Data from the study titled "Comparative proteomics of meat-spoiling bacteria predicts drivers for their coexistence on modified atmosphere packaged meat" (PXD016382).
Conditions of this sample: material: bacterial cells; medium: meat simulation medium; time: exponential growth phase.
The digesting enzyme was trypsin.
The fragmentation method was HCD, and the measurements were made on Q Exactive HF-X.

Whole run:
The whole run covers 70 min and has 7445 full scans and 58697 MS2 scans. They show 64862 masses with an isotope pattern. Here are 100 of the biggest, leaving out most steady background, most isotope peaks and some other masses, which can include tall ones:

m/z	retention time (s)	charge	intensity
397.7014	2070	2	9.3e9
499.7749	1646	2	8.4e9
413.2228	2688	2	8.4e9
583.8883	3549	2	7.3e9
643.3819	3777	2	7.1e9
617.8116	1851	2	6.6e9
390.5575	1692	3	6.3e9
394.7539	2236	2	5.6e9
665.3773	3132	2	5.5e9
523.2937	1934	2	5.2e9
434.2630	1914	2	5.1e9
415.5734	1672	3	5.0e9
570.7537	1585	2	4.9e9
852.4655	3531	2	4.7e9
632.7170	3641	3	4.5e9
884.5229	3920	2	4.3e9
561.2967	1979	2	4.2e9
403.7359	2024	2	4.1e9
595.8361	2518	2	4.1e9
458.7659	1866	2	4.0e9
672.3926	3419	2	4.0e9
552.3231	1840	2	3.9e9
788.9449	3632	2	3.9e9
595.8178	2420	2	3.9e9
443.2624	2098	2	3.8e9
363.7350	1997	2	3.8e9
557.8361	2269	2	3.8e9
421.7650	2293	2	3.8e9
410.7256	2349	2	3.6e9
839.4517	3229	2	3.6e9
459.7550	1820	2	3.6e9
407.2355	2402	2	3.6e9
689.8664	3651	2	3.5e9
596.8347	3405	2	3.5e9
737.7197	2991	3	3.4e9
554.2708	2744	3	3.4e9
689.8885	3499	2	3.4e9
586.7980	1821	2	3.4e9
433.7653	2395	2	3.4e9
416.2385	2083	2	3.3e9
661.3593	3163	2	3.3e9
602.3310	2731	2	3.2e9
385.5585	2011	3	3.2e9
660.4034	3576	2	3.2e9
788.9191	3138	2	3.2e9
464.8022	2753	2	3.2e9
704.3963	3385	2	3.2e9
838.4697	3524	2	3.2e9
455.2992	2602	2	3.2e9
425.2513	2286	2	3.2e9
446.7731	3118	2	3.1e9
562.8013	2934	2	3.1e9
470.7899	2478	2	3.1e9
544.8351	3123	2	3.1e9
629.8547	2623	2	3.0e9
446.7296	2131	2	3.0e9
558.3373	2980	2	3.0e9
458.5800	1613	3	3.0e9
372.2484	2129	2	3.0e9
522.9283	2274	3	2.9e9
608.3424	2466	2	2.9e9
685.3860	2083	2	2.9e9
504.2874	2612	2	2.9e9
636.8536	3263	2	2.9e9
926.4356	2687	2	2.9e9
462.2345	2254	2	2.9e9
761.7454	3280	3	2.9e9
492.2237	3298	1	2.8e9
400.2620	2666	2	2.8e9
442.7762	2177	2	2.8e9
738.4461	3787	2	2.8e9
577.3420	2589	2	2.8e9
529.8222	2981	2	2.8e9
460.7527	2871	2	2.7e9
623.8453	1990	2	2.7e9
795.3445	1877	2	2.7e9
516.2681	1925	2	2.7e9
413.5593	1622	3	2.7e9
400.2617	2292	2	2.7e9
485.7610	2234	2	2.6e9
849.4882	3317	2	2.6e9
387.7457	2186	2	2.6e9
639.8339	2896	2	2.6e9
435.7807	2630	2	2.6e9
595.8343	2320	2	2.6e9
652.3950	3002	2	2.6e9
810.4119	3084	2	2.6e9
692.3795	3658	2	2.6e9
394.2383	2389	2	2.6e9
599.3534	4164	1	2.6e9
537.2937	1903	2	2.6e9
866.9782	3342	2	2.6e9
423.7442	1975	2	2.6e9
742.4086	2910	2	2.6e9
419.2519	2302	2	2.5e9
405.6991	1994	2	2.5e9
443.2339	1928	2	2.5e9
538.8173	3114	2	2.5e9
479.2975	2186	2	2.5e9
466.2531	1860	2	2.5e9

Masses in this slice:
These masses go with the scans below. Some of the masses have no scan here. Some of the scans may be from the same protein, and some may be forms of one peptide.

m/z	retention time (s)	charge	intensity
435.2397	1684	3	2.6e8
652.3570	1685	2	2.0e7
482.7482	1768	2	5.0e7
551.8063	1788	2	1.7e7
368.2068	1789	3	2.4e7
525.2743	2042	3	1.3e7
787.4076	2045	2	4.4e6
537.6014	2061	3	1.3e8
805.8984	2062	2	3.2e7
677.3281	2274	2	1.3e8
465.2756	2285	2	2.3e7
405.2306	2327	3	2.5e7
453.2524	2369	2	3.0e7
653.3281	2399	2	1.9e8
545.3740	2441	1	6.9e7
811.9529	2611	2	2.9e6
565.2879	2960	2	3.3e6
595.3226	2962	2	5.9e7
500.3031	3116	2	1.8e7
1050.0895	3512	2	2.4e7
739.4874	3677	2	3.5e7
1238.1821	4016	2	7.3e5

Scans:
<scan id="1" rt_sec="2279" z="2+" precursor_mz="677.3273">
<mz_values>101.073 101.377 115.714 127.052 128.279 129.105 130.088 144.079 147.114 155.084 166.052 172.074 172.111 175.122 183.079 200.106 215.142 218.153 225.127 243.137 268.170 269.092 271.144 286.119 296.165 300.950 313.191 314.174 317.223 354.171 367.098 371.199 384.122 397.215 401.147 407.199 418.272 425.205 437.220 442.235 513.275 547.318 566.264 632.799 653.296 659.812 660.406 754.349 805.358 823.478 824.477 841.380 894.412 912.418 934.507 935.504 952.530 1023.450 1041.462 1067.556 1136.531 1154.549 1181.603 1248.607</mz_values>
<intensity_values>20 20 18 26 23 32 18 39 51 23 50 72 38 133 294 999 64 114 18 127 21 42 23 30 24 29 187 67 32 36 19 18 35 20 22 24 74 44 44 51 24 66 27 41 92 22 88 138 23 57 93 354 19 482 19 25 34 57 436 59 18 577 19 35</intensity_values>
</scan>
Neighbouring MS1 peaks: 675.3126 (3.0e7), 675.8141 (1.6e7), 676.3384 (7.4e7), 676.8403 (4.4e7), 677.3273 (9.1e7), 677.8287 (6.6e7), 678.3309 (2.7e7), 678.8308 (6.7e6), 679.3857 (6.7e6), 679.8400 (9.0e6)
Assignment: AQLEASTSEFDR (0.99)
Protein: Chaperonin GroEL (groL, A0A1D2LTB7)
Assignments:
m/z 200.11: b2
m/z 1154.55: y10
m/z 912.42: y8
m/z 1041.46: y9
m/z 841.38: y7
m/z 183.08: b2-17
m/z 313.19: b3
m/z 754.35: y6
m/z 175.12: y1
m/z 243.14: internal LE
m/z 653.30: y5
m/z 314.17: internal LEA
m/z 215.14: internal LE-28
m/z 1023.45: y9-18
m/z 442.24: b4
m/z 425.21: b4-17
m/z 437.22: y3
m/z 632.80: y11-18(2+)
m/z 172.11: a2
m/z 566.26: y4
m/z 513.28: b5
m/z 296.17: b3-17
m/z 101.07: Q immonium
m/z 894.41: y8-18
m/z 1136.53: y10-18
m/z 371.20: internal QLE
m/z 225.13: internal LE-18
Likely co-fragmented peptide: NGNDQYLETVAK (2+), giving y1 147.11, b2 172.07, y2 218.15, b3 286.12, y3 317.22, b4 401.15, y4 418.27, y5 547.32, y6 660.41, b7 805.36

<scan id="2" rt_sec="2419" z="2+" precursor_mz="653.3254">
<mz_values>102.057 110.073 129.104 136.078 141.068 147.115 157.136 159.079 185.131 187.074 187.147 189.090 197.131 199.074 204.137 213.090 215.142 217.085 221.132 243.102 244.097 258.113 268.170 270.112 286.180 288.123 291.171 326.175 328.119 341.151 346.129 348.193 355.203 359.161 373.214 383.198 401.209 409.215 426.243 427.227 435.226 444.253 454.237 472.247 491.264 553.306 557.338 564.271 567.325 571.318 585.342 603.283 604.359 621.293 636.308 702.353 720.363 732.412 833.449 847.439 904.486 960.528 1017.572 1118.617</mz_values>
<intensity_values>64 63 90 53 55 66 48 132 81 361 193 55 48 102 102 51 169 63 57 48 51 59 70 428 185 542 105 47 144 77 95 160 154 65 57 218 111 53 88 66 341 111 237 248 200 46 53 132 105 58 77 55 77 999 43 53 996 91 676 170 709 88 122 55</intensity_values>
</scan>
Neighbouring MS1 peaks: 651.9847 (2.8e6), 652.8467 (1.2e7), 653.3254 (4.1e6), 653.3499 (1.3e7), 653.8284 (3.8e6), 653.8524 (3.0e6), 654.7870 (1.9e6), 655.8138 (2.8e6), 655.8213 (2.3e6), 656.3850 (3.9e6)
Assignment: DTELDQLGTASR (0.90)
Protein: Chaperonin GroEL (groL, A0A1D2LTB7)
Assignments:
m/z 491.26: y5
m/z 847.44: y8
m/z 328.12: b3-18
m/z 199.07: b2-18
m/z 346.13: b3
m/z 732.41: y7
m/z 960.53: y9
m/z 102.06: E immonium
m/z 217.09: b2
m/z 189.09: a2

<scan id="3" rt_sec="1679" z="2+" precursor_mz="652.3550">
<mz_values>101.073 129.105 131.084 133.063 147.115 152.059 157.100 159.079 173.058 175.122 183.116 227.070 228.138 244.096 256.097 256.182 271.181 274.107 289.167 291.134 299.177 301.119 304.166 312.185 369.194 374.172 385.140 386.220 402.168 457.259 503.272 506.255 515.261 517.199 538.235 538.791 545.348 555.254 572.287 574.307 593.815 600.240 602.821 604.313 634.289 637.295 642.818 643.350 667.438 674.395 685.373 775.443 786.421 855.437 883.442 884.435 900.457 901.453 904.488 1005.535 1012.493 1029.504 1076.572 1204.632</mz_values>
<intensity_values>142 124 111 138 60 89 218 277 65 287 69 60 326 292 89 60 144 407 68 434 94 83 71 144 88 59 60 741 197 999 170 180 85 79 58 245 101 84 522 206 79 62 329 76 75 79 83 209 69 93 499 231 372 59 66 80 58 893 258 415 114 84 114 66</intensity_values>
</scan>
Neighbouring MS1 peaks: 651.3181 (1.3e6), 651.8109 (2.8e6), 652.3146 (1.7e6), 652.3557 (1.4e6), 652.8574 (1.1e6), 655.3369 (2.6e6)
Assignment: VGAATETELKER (0.99)
Protein: Chaperonin GroEL (groL, A0A1D2LTB7)
Assignments:
m/z 1005.54: y8
m/z 602.82: y11(2+)
m/z 228.14: b3
m/z 175.12: y1
m/z 904.49: y7
m/z 538.79: y9(2+)
m/z 775.44: y6
m/z 157.10: b2
m/z 643.35: prec-18(2+)
m/z 574.31: y10(2+)
m/z 503.27: y8(2+)
m/z 271.18: a4
m/z 129.11: a2
m/z 1076.57: y9
m/z 545.35: y4
m/z 299.18: b4
m/z 674.40: y5
m/z 593.82: y11-18(2+)
m/z 304.17: y2
m/z 1204.63: y11

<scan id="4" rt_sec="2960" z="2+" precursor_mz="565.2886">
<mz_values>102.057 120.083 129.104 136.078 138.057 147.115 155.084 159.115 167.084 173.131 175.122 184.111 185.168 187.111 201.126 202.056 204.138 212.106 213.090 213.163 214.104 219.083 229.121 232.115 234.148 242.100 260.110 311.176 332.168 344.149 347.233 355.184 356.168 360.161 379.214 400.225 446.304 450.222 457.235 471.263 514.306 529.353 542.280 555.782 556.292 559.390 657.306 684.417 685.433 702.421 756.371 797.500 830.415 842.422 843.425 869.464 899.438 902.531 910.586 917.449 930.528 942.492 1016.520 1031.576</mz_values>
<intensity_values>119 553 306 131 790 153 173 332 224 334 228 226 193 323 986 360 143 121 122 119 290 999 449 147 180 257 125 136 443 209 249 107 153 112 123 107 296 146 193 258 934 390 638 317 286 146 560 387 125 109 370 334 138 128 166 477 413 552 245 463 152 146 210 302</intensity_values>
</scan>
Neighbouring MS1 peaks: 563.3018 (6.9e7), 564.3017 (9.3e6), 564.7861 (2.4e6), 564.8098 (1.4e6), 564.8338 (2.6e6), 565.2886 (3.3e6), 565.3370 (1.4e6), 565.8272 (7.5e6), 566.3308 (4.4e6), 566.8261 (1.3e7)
Assignment: QMLVDYGFR with an M+1 precursor (0.99)
Protein: UvrABC system protein B (uvrB, A0A1D2LJC5)
Assignments:
m/z 542.28: y4
m/z 657.31: y5
m/z 120.08: F immonium
m/z 869.46: y7
m/z 756.37: y6
m/z 555.78: prec-18(2+)
m/z 242.10: b2-18
m/z 175.12: y1
m/z 356.17: b3-17
m/z 232.12: a2
m/z 136.08: Y immonium
m/z 260.11: b2
m/z 379.21: y3
m/z 355.18: b3-18

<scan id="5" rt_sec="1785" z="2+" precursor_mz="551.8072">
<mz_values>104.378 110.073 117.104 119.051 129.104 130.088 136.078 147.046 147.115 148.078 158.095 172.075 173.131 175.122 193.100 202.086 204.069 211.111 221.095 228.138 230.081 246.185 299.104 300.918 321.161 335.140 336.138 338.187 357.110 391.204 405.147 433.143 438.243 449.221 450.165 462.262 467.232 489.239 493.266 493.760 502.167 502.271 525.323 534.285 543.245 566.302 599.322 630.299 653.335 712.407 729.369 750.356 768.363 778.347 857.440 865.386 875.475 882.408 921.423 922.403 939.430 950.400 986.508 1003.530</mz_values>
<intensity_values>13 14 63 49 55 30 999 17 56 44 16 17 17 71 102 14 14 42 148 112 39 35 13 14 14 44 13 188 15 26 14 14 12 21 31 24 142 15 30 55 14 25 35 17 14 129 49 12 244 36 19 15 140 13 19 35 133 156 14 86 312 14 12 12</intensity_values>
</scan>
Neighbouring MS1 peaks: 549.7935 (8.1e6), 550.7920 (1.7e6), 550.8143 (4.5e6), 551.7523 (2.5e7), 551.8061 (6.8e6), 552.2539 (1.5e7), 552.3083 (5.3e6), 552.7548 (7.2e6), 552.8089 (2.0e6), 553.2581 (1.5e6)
Assignment: VQYLHSEVK (0.99)
Protein: UvrABC system protein B (uvrB, A0A1D2LJC5)
Assignments:
m/z 136.08: Y immonium
m/z 875.48: y7
m/z 228.14: b2
m/z 147.12: y1
m/z 493.76: y8-17(2+)
m/z 129.10: y1-18
m/z 599.32: y5
m/z 211.11: b2-17
m/z 712.41: y6
m/z 246.19: y2
m/z 493.27: y8-18(2+)
m/z 130.09: y1-17
m/z 391.20: b3
m/z 502.27: y8(2+)
m/z 462.26: y4
m/z 110.07: H immonium
m/z 438.24: y7(2+)
m/z 986.51: y8-17
m/z 1003.53: y8
Likely co-fragmented peptide: YGNDSVEYR (2+), giving y1 175.12, b2 221.10, b3 335.14, y2 338.19, y3 467.23, y4 566.30, y5 653.34, y6 768.36, y7 882.41, y8 939.43

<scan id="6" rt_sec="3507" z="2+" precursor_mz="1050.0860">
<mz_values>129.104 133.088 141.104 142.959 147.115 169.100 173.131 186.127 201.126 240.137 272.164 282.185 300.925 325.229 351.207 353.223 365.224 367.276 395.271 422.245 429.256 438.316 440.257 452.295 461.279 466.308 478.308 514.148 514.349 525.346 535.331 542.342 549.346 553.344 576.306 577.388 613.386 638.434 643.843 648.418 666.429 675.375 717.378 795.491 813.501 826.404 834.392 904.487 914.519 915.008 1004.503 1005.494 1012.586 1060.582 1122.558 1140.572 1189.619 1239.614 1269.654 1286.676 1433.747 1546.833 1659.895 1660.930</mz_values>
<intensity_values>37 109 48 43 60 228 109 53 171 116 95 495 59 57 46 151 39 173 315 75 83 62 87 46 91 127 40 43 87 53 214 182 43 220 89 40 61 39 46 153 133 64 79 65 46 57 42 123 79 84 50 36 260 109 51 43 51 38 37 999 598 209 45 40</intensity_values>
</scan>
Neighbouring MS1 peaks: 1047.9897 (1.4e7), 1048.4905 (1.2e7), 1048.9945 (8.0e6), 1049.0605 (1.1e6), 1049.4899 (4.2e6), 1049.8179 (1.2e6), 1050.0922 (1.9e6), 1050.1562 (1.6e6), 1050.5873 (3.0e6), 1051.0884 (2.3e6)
Assignment: TVAPALIFPEGVTQVDSNIK (0.99)
Protein: Gluconeogenesis factor (mgfK, A0A291KGG2)
Assignments:
m/z 1286.68: y12
m/z 1433.75: y13
m/z 282.19: internal PAL
m/z 395.27: internal PALI
m/z 169.10: internal AP
m/z 553.34: b6
m/z 535.33: b6-18
m/z 1546.83: y14
m/z 542.34: internal PALIF
m/z 201.13: b2
m/z 648.42: b7-18
m/z 353.22: internal APAL
m/z 666.43: b7
m/z 904.49: y8
m/z 240.14: internal APA
m/z 173.13: a2
m/z 1060.58: y10
m/z 272.16: b3
m/z 461.28: y4
m/z 576.31: y5
m/z 440.26: b5
m/z 717.38: y13(2+)
m/z 422.25: b5-18
m/z 795.49: b8-18
m/z 675.38: y6
m/z 147.12: y1
m/z 525.35: a6
m/z 1189.62: y11
m/z 141.10: internal AP-28
m/z 351.21: b4-18
m/z 813.50: b8
m/z 643.84: y12(2+)
m/z 638.43: a7
m/z 1269.65: y12-17
m/z 129.10: y1-18

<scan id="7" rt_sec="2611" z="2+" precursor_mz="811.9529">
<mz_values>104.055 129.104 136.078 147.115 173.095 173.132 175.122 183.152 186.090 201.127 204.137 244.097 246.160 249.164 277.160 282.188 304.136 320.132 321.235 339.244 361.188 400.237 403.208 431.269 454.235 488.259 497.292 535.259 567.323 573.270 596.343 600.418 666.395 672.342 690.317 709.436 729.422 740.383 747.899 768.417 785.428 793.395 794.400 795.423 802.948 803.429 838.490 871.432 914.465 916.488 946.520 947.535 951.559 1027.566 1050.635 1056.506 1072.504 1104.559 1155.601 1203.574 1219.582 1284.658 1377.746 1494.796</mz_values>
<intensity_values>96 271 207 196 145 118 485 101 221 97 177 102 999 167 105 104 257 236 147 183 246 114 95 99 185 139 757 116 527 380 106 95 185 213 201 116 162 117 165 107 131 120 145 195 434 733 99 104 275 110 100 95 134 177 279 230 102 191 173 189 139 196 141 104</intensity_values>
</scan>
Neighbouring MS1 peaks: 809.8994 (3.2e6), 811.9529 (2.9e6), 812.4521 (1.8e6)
Assignment: KPIEQLEIVPDDAR (0.99)
Protein: Gluconeogenesis factor (mgfK, A0A291KGG2)
Assignments:
m/z 246.16: y2
m/z 803.43: prec-17(2+)
m/z 175.12: y1
m/z 802.95: prec-18(2+)
m/z 573.27: y5
m/z 1050.64: b9
m/z 914.47: y8
m/z 361.19: y3
m/z 672.34: y6
m/z 1284.66: y11
m/z 339.24: b3
m/z 1027.57: y9
m/z 1155.60: y10
m/z 747.90: y13(2+)
m/z 321.24: b3-18
m/z 1377.75: b12
m/z 951.56: b8
m/z 785.43: y7
m/z 709.44: b6
m/z 596.34: b5
m/z 1494.80: y13
m/z 838.49: b7

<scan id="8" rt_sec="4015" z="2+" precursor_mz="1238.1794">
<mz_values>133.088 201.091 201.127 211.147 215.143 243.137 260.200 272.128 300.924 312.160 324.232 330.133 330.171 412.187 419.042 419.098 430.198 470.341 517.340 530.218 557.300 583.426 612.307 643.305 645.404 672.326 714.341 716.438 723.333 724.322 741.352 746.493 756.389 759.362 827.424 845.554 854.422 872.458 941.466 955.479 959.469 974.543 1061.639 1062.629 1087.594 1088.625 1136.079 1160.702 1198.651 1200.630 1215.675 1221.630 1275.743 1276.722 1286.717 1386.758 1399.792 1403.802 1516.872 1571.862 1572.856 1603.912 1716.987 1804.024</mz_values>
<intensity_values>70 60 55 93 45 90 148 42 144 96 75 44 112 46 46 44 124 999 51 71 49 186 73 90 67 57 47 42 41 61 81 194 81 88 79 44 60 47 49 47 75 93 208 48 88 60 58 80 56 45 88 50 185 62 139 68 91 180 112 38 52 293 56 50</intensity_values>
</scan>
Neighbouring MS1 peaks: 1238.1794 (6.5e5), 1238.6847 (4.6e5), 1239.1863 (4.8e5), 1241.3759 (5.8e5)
Assignment: IESLNDSLSLQDVSEVYLPLIK (0.99)
Protein: Pantothenate kinase (coaA, A0A1D2KVT5)
Assignments:
m/z 470.34: y4
m/z 1603.91: y14
m/z 1061.64: y9
m/z 746.49: y6
m/z 583.43: y5
m/z 1275.74: y11
m/z 1403.80: y12
m/z 260.20: y2
m/z 430.20: internal SLND
m/z 330.17: b3
m/z 1516.87: y13
m/z 312.16: b3-18
m/z 211.15: internal LP
m/z 243.14: b2
m/z 759.36: b7
m/z 741.35: b7-18
m/z 1160.70: y10
m/z 959.47: b9
m/z 324.23: internal LPL
m/z 1386.76: y12-17
m/z 854.42: b8-18
m/z 672.33: b6
m/z 1716.99: y15
m/z 201.13: internal SL
m/z 1804.02: y16
m/z 941.47: b9-18
m/z 557.30: b5
m/z 872.46: b8
m/z 1200.63: b11
m/z 215.14: a2
m/z 845.55: y7

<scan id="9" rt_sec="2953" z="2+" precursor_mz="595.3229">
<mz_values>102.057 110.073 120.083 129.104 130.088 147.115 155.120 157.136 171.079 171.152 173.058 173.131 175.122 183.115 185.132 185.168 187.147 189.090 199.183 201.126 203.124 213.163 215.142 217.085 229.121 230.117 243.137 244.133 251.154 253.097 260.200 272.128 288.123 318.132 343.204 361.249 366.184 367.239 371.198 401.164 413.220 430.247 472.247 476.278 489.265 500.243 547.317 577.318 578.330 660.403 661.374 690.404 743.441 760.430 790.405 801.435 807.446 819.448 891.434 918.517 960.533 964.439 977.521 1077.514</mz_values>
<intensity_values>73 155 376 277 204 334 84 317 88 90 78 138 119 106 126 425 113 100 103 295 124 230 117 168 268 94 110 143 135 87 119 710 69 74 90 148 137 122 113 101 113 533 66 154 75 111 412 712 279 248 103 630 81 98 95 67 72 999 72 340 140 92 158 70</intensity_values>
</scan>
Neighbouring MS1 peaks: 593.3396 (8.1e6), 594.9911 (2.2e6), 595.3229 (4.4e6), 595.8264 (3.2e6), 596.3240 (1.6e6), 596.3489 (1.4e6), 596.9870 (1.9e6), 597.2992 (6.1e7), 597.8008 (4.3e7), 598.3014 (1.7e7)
Assignment: GDVVEIFPASR (0.99)
Protein: UvrABC system protein B (uvrB, A0A1D2LJC5)
Assignments:
m/z 819.45: y7
m/z 577.32: y5
m/z 272.13: b3
m/z 690.40: y6
m/z 430.25: y4
m/z 120.08: F immonium
m/z 918.52: y8
m/z 201.13: internal VE-28
m/z 229.12: internal VE
m/z 244.13: a3
m/z 175.12: y1
m/z 215.14: internal EI-28
m/z 413.22: y4-17
m/z 371.20: b4
m/z 500.24: b5
m/z 243.14: internal EI
m/z 343.20: a4
m/z 173.06: b2
m/z 102.06: E immonium
m/z 801.44: y7-18
m/z 472.25: a5

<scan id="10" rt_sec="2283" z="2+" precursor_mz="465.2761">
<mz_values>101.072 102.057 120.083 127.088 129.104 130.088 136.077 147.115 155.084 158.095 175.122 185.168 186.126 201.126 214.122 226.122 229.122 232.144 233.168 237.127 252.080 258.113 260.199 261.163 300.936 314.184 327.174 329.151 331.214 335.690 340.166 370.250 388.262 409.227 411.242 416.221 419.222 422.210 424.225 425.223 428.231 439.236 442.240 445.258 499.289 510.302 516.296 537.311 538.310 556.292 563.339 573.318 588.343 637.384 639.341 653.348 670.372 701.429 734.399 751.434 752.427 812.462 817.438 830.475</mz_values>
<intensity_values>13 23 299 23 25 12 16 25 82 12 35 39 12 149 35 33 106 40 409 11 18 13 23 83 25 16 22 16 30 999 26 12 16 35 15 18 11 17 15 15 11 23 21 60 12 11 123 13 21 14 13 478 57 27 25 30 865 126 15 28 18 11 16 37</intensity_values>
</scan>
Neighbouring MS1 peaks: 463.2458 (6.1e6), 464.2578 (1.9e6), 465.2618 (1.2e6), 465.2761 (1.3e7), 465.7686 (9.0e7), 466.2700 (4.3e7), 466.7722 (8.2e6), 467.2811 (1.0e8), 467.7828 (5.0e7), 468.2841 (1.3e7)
Assignment: VELAEQLK (0.90)
Protein: UvrABC system protein B (uvrB, A0A1D2LJC5)
Assignments:
m/z 201.13: a2
m/z 701.43: y6
m/z 229.12: b2
m/z 588.34: y5
m/z 830.48: y7
m/z 147.12: y1
m/z 129.10: y1-18
m/z 260.20: y2
m/z 102.06: E immonium
m/z 388.26: y3
m/z 101.07: Q immonium
m/z 130.09: y1-17
m/z 499.29: y4-18
m/z 370.25: y3-18
m/z 812.46: y7-18
Likely co-fragmented peptide: IFPGANVGR (2+), giving y1 175.12, y2 232.14, b2 261.16, y3 331.21, y4 445.26, y5 516.30, y6 573.32, y7 670.37, y8 817.44

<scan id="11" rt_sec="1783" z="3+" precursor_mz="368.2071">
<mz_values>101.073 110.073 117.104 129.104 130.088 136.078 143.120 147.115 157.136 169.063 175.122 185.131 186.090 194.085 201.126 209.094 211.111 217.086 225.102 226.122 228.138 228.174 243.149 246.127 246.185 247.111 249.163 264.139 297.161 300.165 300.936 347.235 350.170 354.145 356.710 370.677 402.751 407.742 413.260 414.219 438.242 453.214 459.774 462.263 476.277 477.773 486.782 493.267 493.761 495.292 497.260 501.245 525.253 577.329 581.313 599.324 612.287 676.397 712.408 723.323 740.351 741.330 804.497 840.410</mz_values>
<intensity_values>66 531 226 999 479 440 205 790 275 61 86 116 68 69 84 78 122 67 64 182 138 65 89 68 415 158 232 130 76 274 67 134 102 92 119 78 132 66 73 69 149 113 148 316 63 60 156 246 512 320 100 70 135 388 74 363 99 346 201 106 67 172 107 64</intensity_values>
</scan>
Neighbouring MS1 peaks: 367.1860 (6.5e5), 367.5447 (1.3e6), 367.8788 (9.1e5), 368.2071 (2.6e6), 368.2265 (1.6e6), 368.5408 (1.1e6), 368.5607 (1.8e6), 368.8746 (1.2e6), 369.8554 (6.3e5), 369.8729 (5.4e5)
Same neutral mass as scan 5, at another charge and at about the same time. Recurring here: scan 5's b2, y1, y2, y4, y5, y6 and y7(2+).
Assignment: VQYLHSEVK (0.99)
Protein: UvrABC system protein B (uvrB, A0A1D2LJC5)
Assignments:
m/z 129.10: y1-18
m/z 147.12: y1
m/z 110.07: H immonium
m/z 493.76: y8-17(2+)
m/z 130.09: y1-17
m/z 136.08: Y immonium
m/z 246.19: y2
m/z 599.32: y5
m/z 462.26: y4
m/z 300.17: y5(2+)
m/z 493.27: y8-18(2+)
m/z 712.41: y6
m/z 438.24: y7(2+)
m/z 228.14: b2
m/z 211.11: b2-17
m/z 356.71: y6(2+)
m/z 453.21: internal HSEV
m/z 354.15: internal HSE
m/z 581.31: y5-18
m/z 414.22: internal YLH
m/z 101.07: Q immonium
m/z 228.17: y2-18
m/z 840.41: b7-17
Likely co-fragmented peptide: LANKVTESIK (3+), giving b2 185.13, y3 347.24, y4 476.28, y5 577.33, y6 676.40, y7 804.50

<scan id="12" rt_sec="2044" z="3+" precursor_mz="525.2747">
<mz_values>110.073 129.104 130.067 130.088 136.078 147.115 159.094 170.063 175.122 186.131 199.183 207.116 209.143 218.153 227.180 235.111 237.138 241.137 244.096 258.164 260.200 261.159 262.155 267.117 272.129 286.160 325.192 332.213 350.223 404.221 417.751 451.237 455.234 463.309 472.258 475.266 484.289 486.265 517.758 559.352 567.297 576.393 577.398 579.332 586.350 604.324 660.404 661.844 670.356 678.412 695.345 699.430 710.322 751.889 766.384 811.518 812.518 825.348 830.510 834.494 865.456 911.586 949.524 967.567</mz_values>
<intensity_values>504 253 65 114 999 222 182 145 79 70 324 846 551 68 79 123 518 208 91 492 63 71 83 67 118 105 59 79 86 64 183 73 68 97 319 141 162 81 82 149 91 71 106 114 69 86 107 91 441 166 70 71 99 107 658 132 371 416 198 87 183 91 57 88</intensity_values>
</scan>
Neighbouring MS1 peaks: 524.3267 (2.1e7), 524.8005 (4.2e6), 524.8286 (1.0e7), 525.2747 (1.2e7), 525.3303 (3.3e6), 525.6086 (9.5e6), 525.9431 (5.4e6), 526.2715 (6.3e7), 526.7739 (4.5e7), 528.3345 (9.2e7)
Assignment: AYNEEHGITPTTIK (0.99)
Protein: UvrABC system protein B (uvrB, A0A1D2LJC5)
Assignments:
m/z 136.08: Y immonium
m/z 207.12: a2
m/z 110.07: H immonium
m/z 670.36: y12(2+)
m/z 129.10: y1-18
m/z 147.12: y1
m/z 830.51: y8
m/z 484.29: y9(2+)
m/z 559.35: y5
m/z 235.11: b2
m/z 130.09: y1-17
m/z 660.40: y6
m/z 751.89: y13(2+)
m/z 661.84: y12-17(2+)
m/z 967.57: y9
m/z 604.32: y11-18(2+)
m/z 260.20: y2
Likely co-fragmented peptide: HVIILPNNK (2+), giving b2 237.14, y2 261.16, b3 350.22, b4 463.31, y4 472.26, b5 576.39, y7 811.52

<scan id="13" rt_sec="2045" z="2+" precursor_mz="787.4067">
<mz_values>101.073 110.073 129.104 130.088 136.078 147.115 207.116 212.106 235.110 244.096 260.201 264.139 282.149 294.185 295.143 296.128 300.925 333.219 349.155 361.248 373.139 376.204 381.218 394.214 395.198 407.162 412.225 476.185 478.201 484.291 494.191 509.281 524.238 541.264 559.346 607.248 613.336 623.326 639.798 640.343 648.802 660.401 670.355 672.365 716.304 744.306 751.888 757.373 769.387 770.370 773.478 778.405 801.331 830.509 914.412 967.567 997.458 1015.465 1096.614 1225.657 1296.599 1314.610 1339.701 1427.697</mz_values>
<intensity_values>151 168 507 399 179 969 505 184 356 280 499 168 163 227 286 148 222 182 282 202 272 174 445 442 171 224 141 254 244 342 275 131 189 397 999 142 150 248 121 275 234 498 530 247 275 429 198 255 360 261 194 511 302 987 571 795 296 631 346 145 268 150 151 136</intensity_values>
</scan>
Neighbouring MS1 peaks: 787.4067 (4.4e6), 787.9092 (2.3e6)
The same neutral mass as scan 12, at another charge and at about the same time. Recurring here: scan 12's y2, y5, y6, y8, y9, y9(2+), y12(2+) and y13(2+).
Assignment: AYNEEHGITPTTIK (0.99)
Protein: UvrABC system protein B (uvrB, A0A1D2LJC5)
Assignments:
m/z 559.35: y5
m/z 830.51: y8
m/z 147.12: y1
m/z 967.57: y9
m/z 1015.47: b9
m/z 914.41: b8
m/z 670.36: y12(2+)
m/z 778.41: prec-18(2+)
m/z 129.10: y1-18
m/z 207.12: a2
m/z 260.20: y2
m/z 660.40: y6
m/z 744.31: b6
m/z 130.09: y1-17
m/z 235.11: b2
m/z 1096.61: y10
m/z 484.29: y9(2+)
m/z 801.33: b7
m/z 997.46: b9-18
m/z 349.16: b3
m/z 244.10: internal NE
m/z 373.14: internal NEE
m/z 1296.60: b12-18
m/z 478.20: b4
m/z 648.80: b12-18(2+)
m/z 407.16: internal YNE
m/z 361.25: y3
m/z 751.89: y13(2+)
m/z 773.48: y7
m/z 136.08: Y immonium
m/z 110.07: H immonium
m/z 1339.70: y12
m/z 613.34: y11(2+)
m/z 1314.61: b12
m/z 1225.66: y11
m/z 607.25: b5
m/z 1427.70: b13

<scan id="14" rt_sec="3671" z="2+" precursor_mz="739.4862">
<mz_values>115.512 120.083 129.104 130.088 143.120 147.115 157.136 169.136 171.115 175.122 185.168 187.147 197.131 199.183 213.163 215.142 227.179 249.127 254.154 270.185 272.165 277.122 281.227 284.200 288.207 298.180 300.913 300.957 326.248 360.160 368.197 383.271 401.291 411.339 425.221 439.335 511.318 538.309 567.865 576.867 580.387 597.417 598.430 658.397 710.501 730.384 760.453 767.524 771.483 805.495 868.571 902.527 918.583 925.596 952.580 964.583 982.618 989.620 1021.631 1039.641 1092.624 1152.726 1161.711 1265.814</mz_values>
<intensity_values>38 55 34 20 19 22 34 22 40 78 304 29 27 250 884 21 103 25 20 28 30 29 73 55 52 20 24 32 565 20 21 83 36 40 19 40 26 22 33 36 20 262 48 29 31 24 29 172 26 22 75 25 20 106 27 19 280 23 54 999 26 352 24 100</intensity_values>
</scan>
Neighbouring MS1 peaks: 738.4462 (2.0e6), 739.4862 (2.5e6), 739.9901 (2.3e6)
Assignment: IVIIGGGTGLPVILR (0.99)
Protein: Gluconeogenesis factor (mgfK, A0A291KGG2)
Assignments:
m/z 1039.64: y11
m/z 213.16: b2
m/z 326.25: b3
m/z 1152.73: y12
m/z 185.17: a2
m/z 982.62: y10
m/z 597.42: y5
m/z 199.18: internal II-28
m/z 767.52: y7
m/z 925.60: y9
m/z 227.18: internal II
m/z 1265.81: y13
m/z 383.27: internal VIIG
m/z 175.12: y1
m/z 868.57: y8
m/z 284.20: internal IIG
m/z 1021.63: y11-18
m/z 288.21: y2
m/z 411.34: a4
m/z 439.34: b4
m/z 171.12: internal IG
m/z 576.87: y12(2+)
m/z 401.29: y3
m/z 567.87: y12-18(2+)
m/z 710.50: y6
m/z 272.17: internal TGL
m/z 197.13: internal PV
m/z 511.32: y11-18(2+)
m/z 169.14: internal PV-28
m/z 580.39: y5-17
m/z 254.15: internal TGL-18
m/z 143.12: internal IG-28

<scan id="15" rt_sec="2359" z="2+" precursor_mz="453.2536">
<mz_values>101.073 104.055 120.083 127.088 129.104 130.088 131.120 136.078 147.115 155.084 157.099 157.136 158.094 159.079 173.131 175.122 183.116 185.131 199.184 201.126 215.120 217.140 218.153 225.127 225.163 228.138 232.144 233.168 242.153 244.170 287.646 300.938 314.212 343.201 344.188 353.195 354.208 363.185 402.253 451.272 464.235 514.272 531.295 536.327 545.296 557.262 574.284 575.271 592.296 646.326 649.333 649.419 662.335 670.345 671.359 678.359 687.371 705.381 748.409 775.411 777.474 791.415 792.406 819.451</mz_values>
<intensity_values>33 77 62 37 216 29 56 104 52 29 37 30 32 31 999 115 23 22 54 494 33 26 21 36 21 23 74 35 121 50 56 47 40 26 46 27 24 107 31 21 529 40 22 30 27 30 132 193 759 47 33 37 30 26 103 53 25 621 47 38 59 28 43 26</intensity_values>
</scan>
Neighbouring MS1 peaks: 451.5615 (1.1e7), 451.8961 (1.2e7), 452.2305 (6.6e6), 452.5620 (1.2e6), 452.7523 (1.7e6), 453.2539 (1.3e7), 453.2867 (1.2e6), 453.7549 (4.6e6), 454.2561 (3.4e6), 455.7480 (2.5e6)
Assignment: SLIQTMGR (0.95)
Protein: UvrABC system protein B (uvrB, A0A1D2LJC5)
Assignments:
m/z 173.13: a2
m/z 592.30: y5
m/z 705.38: y6
m/z 464.24: y4
m/z 201.13: b2
m/z 575.27: y5-17
m/z 574.28: y5-18
m/z 242.15: internal IQ
m/z 175.12: y1
m/z 363.19: y3
m/z 104.06: M immonium
m/z 232.14: y2
m/z 287.65: y5-18(2+)
m/z 344.19: y6-18(2+)
m/z 314.21: b3
m/z 215.12: y2-17
m/z 101.07: Q immonium
m/z 158.09: y1-17
m/z 353.20: y6(2+)
m/z 343.20: internal IQT
m/z 687.37: y6-18
m/z 183.12: b2-18

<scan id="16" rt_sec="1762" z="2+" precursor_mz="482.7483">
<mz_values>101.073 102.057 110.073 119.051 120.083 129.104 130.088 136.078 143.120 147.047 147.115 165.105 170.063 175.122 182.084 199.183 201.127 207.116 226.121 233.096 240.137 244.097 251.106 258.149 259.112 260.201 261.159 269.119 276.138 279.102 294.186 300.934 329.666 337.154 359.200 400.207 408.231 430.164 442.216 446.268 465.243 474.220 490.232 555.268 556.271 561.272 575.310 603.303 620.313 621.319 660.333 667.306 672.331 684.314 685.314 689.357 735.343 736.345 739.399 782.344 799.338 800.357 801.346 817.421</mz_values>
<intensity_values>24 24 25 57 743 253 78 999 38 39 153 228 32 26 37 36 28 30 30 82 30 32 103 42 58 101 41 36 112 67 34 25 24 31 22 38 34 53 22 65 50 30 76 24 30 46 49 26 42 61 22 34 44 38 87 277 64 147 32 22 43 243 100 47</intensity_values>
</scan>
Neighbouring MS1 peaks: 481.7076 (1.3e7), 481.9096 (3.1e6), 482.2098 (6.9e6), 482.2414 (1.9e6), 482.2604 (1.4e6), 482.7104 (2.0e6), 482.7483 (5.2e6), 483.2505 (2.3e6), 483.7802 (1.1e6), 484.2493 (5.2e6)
Assignment: FQNEGELK (0.99)
Protein: Gluconeogenesis factor (mgfK, A0A291KGG2)
Assignments:
m/z 120.08: F immonium
m/z 689.36: y6
m/z 129.10: y1-18
m/z 147.12: y1
m/z 276.14: b2
m/z 260.20: y2
m/z 801.35: b7-17
m/z 130.09: y1-17
m/z 446.27: y4
m/z 259.11: b2-17
m/z 430.16: internal NEGE
m/z 575.31: y5
m/z 817.42: y7
m/z 672.33: y6-17
m/z 400.21: y7-18(2+)
m/z 101.07: Q immonium
m/z 102.06: E immonium
Likely co-fragmented peptide: YDEM[+15.9949]NFK (2+), giving b2 279.10, y2 294.19, y3 408.23, y4 555.27, y5 684.31, y6 799.34

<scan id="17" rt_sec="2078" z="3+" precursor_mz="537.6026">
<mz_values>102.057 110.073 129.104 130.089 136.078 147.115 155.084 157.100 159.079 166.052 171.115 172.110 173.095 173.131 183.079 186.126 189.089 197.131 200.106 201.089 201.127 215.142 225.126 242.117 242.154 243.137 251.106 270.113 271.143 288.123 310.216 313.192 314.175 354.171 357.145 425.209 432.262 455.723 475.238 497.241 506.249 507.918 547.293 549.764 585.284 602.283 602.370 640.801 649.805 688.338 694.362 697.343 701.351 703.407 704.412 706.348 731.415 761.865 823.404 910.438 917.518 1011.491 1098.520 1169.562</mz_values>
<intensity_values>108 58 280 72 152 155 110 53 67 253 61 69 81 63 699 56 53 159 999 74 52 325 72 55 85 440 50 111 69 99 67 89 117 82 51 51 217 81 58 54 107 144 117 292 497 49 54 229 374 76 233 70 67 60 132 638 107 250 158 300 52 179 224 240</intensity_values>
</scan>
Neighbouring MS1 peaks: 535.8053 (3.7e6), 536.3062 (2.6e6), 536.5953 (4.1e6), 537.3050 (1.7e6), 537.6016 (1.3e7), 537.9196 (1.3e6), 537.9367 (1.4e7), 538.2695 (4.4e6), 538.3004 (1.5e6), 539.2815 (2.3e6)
Relative to scan 1, the neutral mass is about 257.15 Da heavier. Recurring here: that scan's b2 and b3. Shifted by that mass: that scan's y1 to 432.26 (y3 here), y3 to 694.36 (y5 here), y4 to 823.40 (y6 here), y5 to 910.44 (y7 here), y6 to 1011.49 (y8 here).
Assignment: AQLEASTSEFDREK (0.99)
Protein: Chaperonin GroEL (groL, A0A1D2LTB7)
Assignments:
m/z 200.11: b2
m/z 183.08: b2-17
m/z 706.35: y12(2+)
m/z 585.28: y10(2+)
m/z 243.14: internal LE
m/z 649.81: y11(2+)
m/z 215.14: internal LE-28
m/z 910.44: y7
m/z 549.76: y9(2+)
m/z 129.10: y1-18
m/z 761.87: y13-17(2+)
m/z 1169.56: y10
m/z 694.36: y5
m/z 640.80: y11-18(2+)
m/z 1098.52: y9
m/z 432.26: y3
m/z 1011.49: y8
m/z 823.40: y6
m/z 147.12: y1
m/z 314.18: internal LEA
m/z 547.29: y4
m/z 270.11: internal EAS-18
m/z 102.06: E immonium
m/z 506.25: y8(2+)
m/z 288.12: internal EAS
m/z 313.19: b3
m/z 242.15: internal QL
m/z 173.10: internal EA-28
m/z 455.72: y7(2+)
m/z 201.09: internal EA
m/z 225.13: internal LE-18
m/z 130.09: y1-17
m/z 697.34: y12-18(2+)
m/z 172.11: a2
m/z 701.35: b7
m/z 159.08: internal AS
m/z 497.24: y8-18(2+)
m/z 189.09: internal ST
m/z 425.21: b4-17

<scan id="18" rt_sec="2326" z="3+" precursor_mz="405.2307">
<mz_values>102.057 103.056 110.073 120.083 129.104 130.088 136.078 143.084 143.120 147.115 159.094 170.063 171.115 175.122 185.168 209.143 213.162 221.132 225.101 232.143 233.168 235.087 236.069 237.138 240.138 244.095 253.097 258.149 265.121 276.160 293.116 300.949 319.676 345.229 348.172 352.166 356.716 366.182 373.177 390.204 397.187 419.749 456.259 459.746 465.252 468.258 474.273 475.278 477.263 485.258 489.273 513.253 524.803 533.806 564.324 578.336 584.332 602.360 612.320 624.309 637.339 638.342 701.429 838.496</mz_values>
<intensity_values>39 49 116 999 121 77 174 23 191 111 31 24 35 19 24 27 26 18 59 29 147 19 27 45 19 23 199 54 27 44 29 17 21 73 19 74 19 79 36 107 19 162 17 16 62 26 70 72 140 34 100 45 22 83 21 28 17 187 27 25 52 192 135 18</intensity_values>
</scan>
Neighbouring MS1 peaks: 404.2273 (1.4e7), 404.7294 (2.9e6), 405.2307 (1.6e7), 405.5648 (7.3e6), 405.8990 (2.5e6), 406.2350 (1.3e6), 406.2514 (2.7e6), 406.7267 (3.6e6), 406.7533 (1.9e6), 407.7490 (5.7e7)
Assignment: FIDHVLVNEK (0.99)
Protein: Gluconeogenesis factor (mgfK, A0A291KGG2)
Assignments:
m/z 120.08: F immonium
m/z 253.10: internal DH
m/z 602.36: y5
m/z 419.75: y7(2+)
m/z 233.17: a2
m/z 477.26: y8(2+)
m/z 701.43: y6
m/z 129.10: y1-18
m/z 110.07: H immonium
m/z 147.12: y1
m/z 390.20: y3
m/z 489.27: y4
m/z 533.81: y9(2+)
m/z 366.18: internal IDH
m/z 130.09: y1-17
m/z 352.17: internal DHV
m/z 465.25: internal IDHV
m/z 225.10: internal DH-28
m/z 258.15: y2-18
m/z 237.14: internal HV
m/z 513.25: b4
m/z 276.16: y2
m/z 102.06: E immonium
m/z 373.18: y3-17
m/z 485.26: a4
m/z 612.32: b5
m/z 209.14: internal HV-28
m/z 468.26: y8-18(2+)
m/z 213.16: internal VL
m/z 185.17: internal VL-28
m/z 244.10: internal NE
m/z 524.80: y9-18(2+)
m/z 838.50: y7
m/z 584.33: a5

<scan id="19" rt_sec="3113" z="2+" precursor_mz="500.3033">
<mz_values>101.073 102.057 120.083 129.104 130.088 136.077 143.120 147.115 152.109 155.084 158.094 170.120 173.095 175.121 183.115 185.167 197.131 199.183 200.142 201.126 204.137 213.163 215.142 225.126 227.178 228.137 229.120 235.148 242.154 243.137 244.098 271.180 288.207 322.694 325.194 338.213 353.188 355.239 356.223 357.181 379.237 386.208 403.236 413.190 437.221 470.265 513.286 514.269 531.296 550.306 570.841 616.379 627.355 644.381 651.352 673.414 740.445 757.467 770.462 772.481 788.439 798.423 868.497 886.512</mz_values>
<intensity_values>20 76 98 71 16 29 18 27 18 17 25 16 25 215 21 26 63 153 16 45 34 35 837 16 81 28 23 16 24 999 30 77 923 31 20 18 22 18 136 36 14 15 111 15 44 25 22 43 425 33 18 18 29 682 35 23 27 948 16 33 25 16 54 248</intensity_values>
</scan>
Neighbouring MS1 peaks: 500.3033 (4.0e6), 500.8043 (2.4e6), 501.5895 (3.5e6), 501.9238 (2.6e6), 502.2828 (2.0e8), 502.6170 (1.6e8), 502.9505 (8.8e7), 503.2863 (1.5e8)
Assignment: LEILQDLR (0.99)
Protein: UvrABC system protein B (uvrB, A0A1D2LJC5)
Assignments:
m/z 243.14: b2
m/z 757.47: y6
m/z 288.21: y2
m/z 215.14: a2
m/z 644.38: y5
m/z 531.30: y4
m/z 886.51: y7
m/z 175.12: y1
m/z 199.18: internal IL-28
m/z 356.22: b3
m/z 403.24: y3
m/z 227.18: internal IL
m/z 271.18: y2-17
m/z 102.06: E immonium
m/z 868.50: y7-18
m/z 201.13: internal DL-28
m/z 514.27: y4-17
m/z 357.18: internal LQD
m/z 322.69: y5(2+)
m/z 244.10: internal QD
m/z 627.36: y5-17
m/z 740.45: y6-17
m/z 470.27: internal ILQD
m/z 158.09: y1-17
m/z 242.15: internal LQ
m/z 229.12: internal DL
m/z 513.29: y4-18
m/z 101.07: Q immonium
m/z 338.21: b3-18
m/z 355.24: internal ILQ
m/z 225.13: b2-18
m/z 386.21: y3-17
m/z 379.24: y6(2+)

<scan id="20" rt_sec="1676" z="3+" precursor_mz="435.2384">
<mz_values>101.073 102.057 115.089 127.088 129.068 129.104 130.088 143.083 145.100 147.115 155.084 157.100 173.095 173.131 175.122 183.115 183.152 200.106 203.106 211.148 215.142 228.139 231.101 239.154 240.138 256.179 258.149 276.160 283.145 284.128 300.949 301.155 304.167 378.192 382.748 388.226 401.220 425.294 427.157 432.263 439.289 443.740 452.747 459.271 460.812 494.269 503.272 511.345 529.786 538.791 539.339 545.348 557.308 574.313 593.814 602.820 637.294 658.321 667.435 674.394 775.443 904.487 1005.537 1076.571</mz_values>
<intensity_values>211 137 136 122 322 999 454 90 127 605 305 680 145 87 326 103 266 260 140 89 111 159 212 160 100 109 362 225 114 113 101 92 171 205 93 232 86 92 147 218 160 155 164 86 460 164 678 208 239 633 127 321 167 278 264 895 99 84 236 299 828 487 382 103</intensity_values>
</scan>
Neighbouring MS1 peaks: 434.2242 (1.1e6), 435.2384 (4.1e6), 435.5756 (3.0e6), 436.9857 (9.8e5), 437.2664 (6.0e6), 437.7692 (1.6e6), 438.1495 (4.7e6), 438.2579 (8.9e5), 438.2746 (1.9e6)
The same neutral mass as scan 3, in a different charge state and at about the same time. The peaks in common include that scan's y6, y7, y8, y8(2+), y9, y9(2+), y10(2+) and y11(2+).
Assignment: VGAATETELKER (0.99)
Protein: Chaperonin GroEL (groL, A0A1D2LTB7)
Assignments:
m/z 129.10: a2
m/z 602.82: y11(2+)
m/z 775.44: y6
m/z 157.10: b2
m/z 503.27: y8(2+)
m/z 538.79: y9(2+)
m/z 904.49: y7
m/z 1005.54: y8
m/z 258.15: internal KE
m/z 175.12: y1
m/z 129.07: internal GA
m/z 545.35: y4
m/z 155.08: internal AT-18
m/z 674.39: y5
m/z 574.31: y10(2+)
m/z 593.81: y11-18(2+)
m/z 200.11: internal GAA
m/z 529.79: y9-18(2+)
m/z 388.23: y6(2+)
m/z 432.26: y3
m/z 231.10: internal TE
m/z 101.07: internal GA-28
m/z 304.17: y2
m/z 452.75: y7(2+)
m/z 494.27: y8-18(2+)
m/z 228.14: b3
m/z 443.74: y7-18(2+)
m/z 173.10: internal AT
m/z 203.11: internal TE-28
m/z 102.06: E immonium
m/z 115.09: internal AA-28
m/z 145.10: internal AT-28
m/z 1076.57: y9
m/z 240.14: internal KE-18
m/z 301.16: internal GAAT
m/z 143.08: internal AA

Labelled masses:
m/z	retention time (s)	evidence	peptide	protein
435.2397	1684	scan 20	VGAATETELKER	groL
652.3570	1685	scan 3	VGAATETELKER	groL
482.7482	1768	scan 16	FQNEGELK	mgfK
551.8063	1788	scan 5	VQYLHSEVK	uvrB
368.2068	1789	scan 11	VQYLHSEVK	uvrB
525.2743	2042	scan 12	AYNEEHGITPTTIK	uvrB
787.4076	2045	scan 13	AYNEEHGITPTTIK	uvrB
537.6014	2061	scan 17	AQLEASTSEFDREK	groL
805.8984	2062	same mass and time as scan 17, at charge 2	AQLEASTSEFDREK	groL
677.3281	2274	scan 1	AQLEASTSEFDR	groL
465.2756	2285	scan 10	VELAEQLK	uvrB
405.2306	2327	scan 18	FIDHVLVNEK	mgfK
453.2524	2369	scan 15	SLIQTMGR	uvrB
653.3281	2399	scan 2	DTELDQLGTASR	groL
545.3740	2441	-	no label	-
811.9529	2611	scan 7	KPIEQLEIVPDDAR	mgfK
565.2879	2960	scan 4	QMLVDYGFR with an M+1 precursor	uvrB
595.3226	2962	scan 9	GDVVEIFPASR	uvrB
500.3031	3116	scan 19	LEILQDLR	uvrB
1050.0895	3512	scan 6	TVAPALIFPEGVTQVDSNIK	mgfK
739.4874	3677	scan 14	IVIIGGGTGLPVILR	mgfK
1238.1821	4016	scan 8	IESLNDSLSLQDVSEVYLPLIK	coaA

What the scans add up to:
- Scans 1, 2, 3, 17 and 20: 4 peptides of Chaperonin GroEL (groL, A0A1D2LTB7). These scans cover residues 309-320, 349-362 and 379-390 of its 542 residues.
- Scans 4, 5, 9, 10, 11, 12, 13, 15 and 19: 7 peptides of UvrABC system protein B (uvrB, A0A1D2LJC5). These scans cover residues 198-208, 266-273, 360-368, 473-481, 486-493, 534-541 and 577-590 of its 653 residues.
- Scans 6, 7, 14, 16 and 18: 5 peptides of Gluconeogenesis factor (mgfK, A0A291KGG2). These scans cover residues 10-24, 83-90, 157-170 and 249-278 of its 321 residues.